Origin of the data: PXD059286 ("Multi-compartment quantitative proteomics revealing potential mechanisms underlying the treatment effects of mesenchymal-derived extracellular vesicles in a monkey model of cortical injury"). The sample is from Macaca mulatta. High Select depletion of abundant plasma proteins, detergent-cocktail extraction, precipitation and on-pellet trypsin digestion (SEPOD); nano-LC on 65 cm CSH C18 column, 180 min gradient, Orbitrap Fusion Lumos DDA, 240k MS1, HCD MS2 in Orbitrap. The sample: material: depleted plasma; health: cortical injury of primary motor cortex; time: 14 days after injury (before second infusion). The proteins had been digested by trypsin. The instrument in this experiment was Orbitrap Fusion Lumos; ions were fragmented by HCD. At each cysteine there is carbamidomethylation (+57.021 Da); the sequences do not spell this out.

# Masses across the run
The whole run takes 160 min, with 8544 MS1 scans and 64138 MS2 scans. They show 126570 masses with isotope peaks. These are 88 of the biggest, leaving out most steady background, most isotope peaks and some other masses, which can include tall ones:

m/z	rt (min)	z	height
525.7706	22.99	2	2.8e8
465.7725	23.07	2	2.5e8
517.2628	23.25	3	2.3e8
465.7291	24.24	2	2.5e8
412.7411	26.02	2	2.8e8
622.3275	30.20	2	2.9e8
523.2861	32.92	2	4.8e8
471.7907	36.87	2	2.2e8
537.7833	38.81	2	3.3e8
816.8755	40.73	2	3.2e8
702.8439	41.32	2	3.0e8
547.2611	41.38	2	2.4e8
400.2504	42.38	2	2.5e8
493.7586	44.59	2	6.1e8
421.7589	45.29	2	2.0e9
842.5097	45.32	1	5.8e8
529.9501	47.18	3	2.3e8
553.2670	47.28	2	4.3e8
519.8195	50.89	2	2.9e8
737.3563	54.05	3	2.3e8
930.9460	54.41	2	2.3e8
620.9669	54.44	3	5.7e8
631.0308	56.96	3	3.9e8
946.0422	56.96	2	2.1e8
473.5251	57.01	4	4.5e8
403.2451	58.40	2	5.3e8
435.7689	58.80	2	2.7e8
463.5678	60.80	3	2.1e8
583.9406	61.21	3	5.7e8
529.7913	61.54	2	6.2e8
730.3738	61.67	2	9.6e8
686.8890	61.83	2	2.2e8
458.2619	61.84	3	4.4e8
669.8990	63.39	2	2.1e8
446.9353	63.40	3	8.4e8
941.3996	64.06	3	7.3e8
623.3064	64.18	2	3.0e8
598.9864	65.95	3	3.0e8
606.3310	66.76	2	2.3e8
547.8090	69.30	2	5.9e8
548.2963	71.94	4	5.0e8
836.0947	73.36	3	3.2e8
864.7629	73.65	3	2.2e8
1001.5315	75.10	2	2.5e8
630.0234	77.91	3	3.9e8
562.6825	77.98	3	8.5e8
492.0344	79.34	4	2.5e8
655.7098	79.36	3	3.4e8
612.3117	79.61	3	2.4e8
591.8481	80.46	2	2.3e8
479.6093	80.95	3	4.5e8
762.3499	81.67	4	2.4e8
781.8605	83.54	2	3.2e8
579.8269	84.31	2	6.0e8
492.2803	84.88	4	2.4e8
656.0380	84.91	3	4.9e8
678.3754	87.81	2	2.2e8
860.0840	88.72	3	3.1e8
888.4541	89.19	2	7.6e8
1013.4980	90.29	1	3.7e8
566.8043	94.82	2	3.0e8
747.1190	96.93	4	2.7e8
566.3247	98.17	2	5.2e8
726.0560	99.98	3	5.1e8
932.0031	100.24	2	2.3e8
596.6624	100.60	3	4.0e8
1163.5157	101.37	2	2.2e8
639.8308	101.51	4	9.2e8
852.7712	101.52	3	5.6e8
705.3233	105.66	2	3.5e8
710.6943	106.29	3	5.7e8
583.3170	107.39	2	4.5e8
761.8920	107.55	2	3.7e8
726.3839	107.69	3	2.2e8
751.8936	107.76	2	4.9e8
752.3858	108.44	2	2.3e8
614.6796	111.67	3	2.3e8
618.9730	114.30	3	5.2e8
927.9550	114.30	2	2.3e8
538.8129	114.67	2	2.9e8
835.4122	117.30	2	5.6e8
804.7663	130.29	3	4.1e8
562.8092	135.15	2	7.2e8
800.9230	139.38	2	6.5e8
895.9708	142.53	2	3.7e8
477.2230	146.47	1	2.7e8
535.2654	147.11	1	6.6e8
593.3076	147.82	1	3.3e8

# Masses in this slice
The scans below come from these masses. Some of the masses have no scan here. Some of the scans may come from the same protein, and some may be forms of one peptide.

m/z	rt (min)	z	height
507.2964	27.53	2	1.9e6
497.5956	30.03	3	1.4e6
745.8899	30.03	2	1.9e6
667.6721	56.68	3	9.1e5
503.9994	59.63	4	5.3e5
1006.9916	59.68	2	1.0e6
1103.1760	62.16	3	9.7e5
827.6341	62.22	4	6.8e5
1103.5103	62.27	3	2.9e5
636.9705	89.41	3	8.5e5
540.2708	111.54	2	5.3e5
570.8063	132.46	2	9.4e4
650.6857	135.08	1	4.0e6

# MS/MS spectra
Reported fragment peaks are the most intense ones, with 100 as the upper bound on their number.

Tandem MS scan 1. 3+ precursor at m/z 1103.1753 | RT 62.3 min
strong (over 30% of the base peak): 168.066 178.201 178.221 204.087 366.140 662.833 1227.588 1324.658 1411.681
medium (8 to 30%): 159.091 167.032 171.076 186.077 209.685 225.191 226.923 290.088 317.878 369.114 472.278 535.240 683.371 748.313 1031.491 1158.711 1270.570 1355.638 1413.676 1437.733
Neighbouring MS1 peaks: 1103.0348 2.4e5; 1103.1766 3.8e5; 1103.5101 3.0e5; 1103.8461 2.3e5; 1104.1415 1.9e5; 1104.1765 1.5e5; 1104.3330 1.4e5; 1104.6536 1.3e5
Assignment: SDSKGHGSWSGPSPQCLQSPPVTSCPNPEVK
How sure: uncertain
Fragment ions: y12 (1324.658); y13 (1411.681); y11 (1227.588); y12²⁺ (662.833); b13 (1270.570); y6 (683.371); y4 (472.278); y9 (1031.491); W immonium (159.091)

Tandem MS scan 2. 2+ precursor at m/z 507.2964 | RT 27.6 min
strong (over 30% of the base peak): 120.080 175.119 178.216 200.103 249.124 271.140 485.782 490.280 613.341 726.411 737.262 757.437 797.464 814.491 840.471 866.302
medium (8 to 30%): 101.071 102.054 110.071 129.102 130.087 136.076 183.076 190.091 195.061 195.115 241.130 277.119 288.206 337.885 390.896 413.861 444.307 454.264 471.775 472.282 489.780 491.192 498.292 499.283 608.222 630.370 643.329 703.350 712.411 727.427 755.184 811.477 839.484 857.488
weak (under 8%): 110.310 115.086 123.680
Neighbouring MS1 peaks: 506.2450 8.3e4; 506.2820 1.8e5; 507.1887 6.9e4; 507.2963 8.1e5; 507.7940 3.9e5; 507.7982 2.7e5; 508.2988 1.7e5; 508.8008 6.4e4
Assignment: AQALGERLR
How sure: secure
Fragment ions: y1 (175.119); y7-NH3 (797.464); b2 (200.103); b3 (271.140); y5-NH3 (613.341); y7 (814.491); p-H2O²⁺ (498.292); b2-NH3 (183.076); y8²⁺ (471.775); y5 (630.370); a8 (811.477); b8 (839.484); y3 (444.307); y2 (288.206); E immonium (102.054); Q immonium (101.071)

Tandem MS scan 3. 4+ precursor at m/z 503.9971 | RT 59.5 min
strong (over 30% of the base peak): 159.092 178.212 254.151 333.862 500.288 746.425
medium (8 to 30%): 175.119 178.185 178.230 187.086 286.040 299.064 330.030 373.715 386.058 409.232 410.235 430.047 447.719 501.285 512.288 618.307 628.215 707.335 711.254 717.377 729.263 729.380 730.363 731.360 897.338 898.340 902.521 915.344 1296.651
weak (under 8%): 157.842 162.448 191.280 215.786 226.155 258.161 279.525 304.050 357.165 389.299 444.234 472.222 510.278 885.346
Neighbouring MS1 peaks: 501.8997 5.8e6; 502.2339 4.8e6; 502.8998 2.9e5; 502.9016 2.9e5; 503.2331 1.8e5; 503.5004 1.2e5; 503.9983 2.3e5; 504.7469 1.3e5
Assignment: CHTDNTWVPGVPTCIKK
How sure: probable
Fragment ions: y6 (746.425); y9²⁺ (500.288); W immonium (159.092); y9³⁺ (333.862); int. VPG (254.151); b6 (729.263); b7 (915.344); b6-H2O (711.254); y8 (902.521); b5 (628.215); b7-H2O (897.338); y6²⁺ (373.715); int. PTCI (472.222)

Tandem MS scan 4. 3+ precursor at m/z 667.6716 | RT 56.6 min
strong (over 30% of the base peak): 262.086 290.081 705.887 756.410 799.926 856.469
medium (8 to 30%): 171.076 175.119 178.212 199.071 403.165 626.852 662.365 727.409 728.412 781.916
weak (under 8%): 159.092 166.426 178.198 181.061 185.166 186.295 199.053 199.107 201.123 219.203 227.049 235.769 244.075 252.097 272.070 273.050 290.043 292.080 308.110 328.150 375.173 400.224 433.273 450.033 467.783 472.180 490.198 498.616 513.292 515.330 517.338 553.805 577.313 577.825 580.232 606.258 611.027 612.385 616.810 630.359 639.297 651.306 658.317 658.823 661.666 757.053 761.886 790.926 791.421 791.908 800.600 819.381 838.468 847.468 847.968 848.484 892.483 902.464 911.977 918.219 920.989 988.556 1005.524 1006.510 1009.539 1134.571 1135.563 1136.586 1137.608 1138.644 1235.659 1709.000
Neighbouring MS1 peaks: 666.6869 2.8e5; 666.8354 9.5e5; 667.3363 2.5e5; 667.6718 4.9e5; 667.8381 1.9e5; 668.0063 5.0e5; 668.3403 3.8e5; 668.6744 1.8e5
Assignment: CELSTSAVQCPRPQVLR
How sure: secure
Fragment ions: y14²⁺ (799.926); y15²⁺ (856.469); b2 (290.081); y13²⁺ (756.410); a2 (262.086); y12²⁺ (705.887); b3 (403.165); y11²⁺ (662.365); y1 (175.119); y10²⁺ (626.852); y16²⁺ (920.989); y9²⁺ (577.313); p-H2O³⁺ (661.666); b2-H2O (272.070); y15-H2O²⁺ iso1 (847.968); y5 (612.385); y15-H2O²⁺ (847.468); a3 (375.173); y4 (515.330); y14-NH3²⁺ (791.421); y8²⁺ (513.292); int. LS (201.123); y16-H2O²⁺ (911.977); y7²⁺ (433.273); y10-NH3 (1235.659); y14-H2O²⁺ (790.926); b4 (490.198)

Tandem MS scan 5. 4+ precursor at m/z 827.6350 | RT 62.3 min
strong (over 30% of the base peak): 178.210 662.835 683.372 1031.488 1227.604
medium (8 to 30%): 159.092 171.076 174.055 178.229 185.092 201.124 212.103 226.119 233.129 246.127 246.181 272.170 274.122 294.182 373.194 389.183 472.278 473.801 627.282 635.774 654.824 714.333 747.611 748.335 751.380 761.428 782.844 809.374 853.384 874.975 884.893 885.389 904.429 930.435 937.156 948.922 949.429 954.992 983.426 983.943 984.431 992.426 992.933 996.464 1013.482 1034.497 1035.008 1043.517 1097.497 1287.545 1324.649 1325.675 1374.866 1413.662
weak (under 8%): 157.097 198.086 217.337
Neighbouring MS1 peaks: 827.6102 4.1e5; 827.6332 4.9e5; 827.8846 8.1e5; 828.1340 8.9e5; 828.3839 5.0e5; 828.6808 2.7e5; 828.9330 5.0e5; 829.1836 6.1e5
Assignment: SDSKGHGSWSGPSPQCLQSPPVTSCPNPEVK
How sure: probable
Fragment ions: y12²⁺ (662.835); y6 (683.372); y9 (1031.488); y11 (1227.604); y12 (1324.649); y4 (472.278); b19²⁺ iso1 (992.933); y8 (930.435); b18²⁺ iso1 (949.429); b15²⁺ (748.335); b19-H2O²⁺ (983.426); b13²⁺ (635.774); b17²⁺ iso1 (885.389); b19²⁺ (992.426); y2 (246.181); b18²⁺ (948.922); b17²⁺ (884.893); y9-H2O (1013.482); W immonium (159.092); int. PPV (294.182)

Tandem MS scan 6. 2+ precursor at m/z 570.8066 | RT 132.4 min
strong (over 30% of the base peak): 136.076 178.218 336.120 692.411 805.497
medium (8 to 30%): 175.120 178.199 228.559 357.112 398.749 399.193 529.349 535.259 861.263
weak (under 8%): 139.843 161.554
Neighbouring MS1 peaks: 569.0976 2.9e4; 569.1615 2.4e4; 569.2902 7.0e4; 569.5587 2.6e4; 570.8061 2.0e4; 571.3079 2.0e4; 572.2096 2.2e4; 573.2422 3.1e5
Assignment: GDYLKELFR
How sure: probable
Fragment ions: y5 (692.411); Y immonium (136.076); y6 (805.497); b3 (336.120); y1 (175.120)

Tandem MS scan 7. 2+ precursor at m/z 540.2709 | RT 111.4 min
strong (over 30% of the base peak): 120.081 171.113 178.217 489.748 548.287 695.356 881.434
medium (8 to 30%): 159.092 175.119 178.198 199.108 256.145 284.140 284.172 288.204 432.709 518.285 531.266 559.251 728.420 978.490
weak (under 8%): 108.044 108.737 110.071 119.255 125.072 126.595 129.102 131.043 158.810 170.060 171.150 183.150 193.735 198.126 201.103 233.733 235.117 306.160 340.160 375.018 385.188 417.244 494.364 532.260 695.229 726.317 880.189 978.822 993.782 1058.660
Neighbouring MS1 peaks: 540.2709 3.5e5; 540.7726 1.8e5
Assignment: TPWFMEIR
How sure: secure
Fragment ions: y5 (695.356); y6 (881.434); y7²⁺ (489.748); y4 (548.287); a2 (171.113); F immonium (120.081); W immonium (159.092); y2 (288.204); int. PW (284.140); b2 (199.108); y6-NH3²⁺ (432.709); int. PW-CO (256.145); p-H2O²⁺ (531.266); y1 (175.119); y7 (978.490); y3 (417.244); b4 (532.260); b3 (385.188)

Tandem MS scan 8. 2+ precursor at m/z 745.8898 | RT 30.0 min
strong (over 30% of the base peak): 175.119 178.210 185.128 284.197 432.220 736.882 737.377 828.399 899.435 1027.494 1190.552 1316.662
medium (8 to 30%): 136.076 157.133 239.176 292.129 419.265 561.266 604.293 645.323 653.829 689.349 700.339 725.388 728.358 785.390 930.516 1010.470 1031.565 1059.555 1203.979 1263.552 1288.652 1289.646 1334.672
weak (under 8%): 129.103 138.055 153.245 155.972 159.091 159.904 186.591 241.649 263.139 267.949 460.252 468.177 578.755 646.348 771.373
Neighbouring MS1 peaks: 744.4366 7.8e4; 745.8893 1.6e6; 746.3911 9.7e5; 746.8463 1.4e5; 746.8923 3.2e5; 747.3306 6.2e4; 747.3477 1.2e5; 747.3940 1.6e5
Assignment: LAVYQAGAREGAER
How sure: secure
Fragment ions: y1 (175.119); b13 (1316.662); y9-NH3 (899.435); p-NH3²⁺ (737.377); y4 (432.220); b3 (284.197); b2 (185.128); y11-NH3 (1190.552); y8-NH3 (828.399); y10-NH3 (1027.494); p-H2O²⁺ (736.882); y12-H2O iso1 (1289.646); y12-H2O (1288.652); b10 (1059.555); a2 (157.133); y12²⁺ (653.829); int. YQ (292.129); a10 (1031.565); y11²⁺ (604.293); b9 (930.516); y5 (561.266); y13²⁺ (689.349); y6-NH3 (700.339); Y immonium (136.076); y7-NH3 (771.373); int. VY (263.139)

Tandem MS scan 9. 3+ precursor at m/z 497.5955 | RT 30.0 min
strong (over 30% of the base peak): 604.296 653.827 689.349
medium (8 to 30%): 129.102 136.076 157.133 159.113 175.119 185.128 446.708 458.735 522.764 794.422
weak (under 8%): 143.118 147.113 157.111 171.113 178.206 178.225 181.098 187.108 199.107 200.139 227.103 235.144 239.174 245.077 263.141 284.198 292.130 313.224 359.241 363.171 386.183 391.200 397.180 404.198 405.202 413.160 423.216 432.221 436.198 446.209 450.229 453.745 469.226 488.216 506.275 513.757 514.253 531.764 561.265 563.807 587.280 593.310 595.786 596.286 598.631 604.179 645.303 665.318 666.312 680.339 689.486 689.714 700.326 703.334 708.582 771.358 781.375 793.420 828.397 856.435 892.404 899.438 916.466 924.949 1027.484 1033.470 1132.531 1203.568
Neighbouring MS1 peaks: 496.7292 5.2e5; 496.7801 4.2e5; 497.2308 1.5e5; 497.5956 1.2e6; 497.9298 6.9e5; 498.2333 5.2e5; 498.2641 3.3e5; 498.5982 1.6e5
The same neutral mass as scan 8, at another charge and at about the same time. Shared peaks include scan 8's b2, b3, y1, y4, y5, y11²⁺, y12²⁺ and y13²⁺.
Assignment: LAVYQAGAREGAER
How sure: secure
Fragment ions: y12²⁺ (653.827); y11²⁺ (604.296); y13²⁺ (689.349); y10²⁺ (522.764); b2 (185.128); a2 (157.133); y9²⁺ (458.735); y1 (175.119); Y immonium (136.076); y13-H2O²⁺ (680.339); int. VY-CO (235.144); y8²⁺ (423.216); y9-NH3 (899.438); y10-NH3²⁺ (514.253); b3 (284.198); int. YQ (292.130); y8-NH3 (828.397); y4 (432.221); int. VY (263.141); int. AV (171.113); int. AV-CO (143.118); y11-NH3²⁺ iso1 (596.286); y5 (561.265); y11-NH3²⁺ (595.786); int. VYQ (391.200); y10-H2O²⁺ (513.757); y9 (916.466)

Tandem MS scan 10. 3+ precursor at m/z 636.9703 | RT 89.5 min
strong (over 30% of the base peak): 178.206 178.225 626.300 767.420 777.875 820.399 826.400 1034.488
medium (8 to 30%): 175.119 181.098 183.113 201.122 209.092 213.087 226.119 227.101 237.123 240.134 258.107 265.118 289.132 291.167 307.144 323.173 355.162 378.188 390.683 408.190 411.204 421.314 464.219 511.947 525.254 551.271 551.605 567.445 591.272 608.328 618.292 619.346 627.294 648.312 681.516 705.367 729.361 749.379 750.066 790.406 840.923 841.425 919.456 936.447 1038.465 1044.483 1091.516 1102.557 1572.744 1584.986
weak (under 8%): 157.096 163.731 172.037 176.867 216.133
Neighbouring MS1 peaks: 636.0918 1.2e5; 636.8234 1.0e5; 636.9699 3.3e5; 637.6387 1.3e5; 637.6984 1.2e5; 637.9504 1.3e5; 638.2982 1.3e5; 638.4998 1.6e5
Assignment: GAEPPYIHGDFVTFACK
How sure: secure
Fragment ions: y14²⁺ (826.400); y5 (626.300); y13²⁺ (777.875); y14³⁺ iso1 (551.605); y9 (1044.483); y14³⁺ (551.271); y2 (307.144); b4 (355.162); y4 (525.254); y10²⁺ (591.272); b3 (258.107); y12²⁺ (729.361); y2-H2O (289.132)

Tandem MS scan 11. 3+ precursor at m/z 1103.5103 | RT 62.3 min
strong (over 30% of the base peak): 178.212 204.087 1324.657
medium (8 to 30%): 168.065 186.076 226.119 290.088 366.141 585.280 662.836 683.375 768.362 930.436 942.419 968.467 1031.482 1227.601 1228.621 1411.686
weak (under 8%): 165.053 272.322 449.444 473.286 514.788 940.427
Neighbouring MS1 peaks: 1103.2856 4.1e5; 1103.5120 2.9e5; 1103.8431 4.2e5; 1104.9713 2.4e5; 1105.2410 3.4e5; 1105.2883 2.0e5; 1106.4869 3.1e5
Assignment: SDSKGHGSWSGPSPQCLQSPPVTSCPNPEVK isolated at M+1
How sure: uncertain
Fragment ions: y12 (1324.657); y12²⁺ (662.836); y13 (1411.686); y9 (1031.482); y11 (1227.601); y6 (683.375); y8 (930.436); b9 (942.419)

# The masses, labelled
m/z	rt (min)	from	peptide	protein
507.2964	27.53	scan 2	AQALGERLR	APOE
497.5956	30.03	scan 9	LAVYQAGAREGAER	APOE
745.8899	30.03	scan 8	LAVYQAGAREGAER	APOE
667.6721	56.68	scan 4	CELSTSAVQCPRPQVLR	Complement receptor type 2 (G7MEP7)
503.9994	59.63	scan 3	CHTDNTWVPGVPTCIKK	Complement receptor type 2 (G7MEP7)
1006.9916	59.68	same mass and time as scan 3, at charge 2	CHTDNTWVPGVPTCIKK	Complement receptor type 2 (G7MEP7)
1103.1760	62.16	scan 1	SDSKGHGSWSGPSPQCLQSPPVTSCPNPEVK (uncertain)	Complement receptor type 2 (G7MEP7), if the peptide is right
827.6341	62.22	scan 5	SDSKGHGSWSGPSPQCLQSPPVTSCPNPEVK	Complement receptor type 2 (G7MEP7)
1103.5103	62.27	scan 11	SDSKGHGSWSGPSPQCLQSPPVTSCPNPEVK isolated at M+1 (uncertain)	Complement receptor type 2 (G7MEP7), if the peptide is right
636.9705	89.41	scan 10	GAEPPYIHGDFVTFACK	Complement receptor type 2 (G7MEP7)
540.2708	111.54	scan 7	TPWFMEIR	Complement receptor type 2 (G7MEP7)
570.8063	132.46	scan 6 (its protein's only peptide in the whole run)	GDYLKELFR	RNGTT (rests on one peptide)
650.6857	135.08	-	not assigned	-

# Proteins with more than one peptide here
- Scans 2, 8 and 9: 2 peptides of Apolipoprotein E (APOE, I2CYL7). These scans cover residues 177-190 and 225-233 of its 317 residues.
- Scans 3, 4, 5, 7 and 10: 5 peptides of Complement receptor type 2 (EGK_01708, G7MEP7). These scans cover residues 104-120, 343-359, 514-521, 824-854 and 890-906 of its 1093 residues. Scans 1 and 11 may belong here too.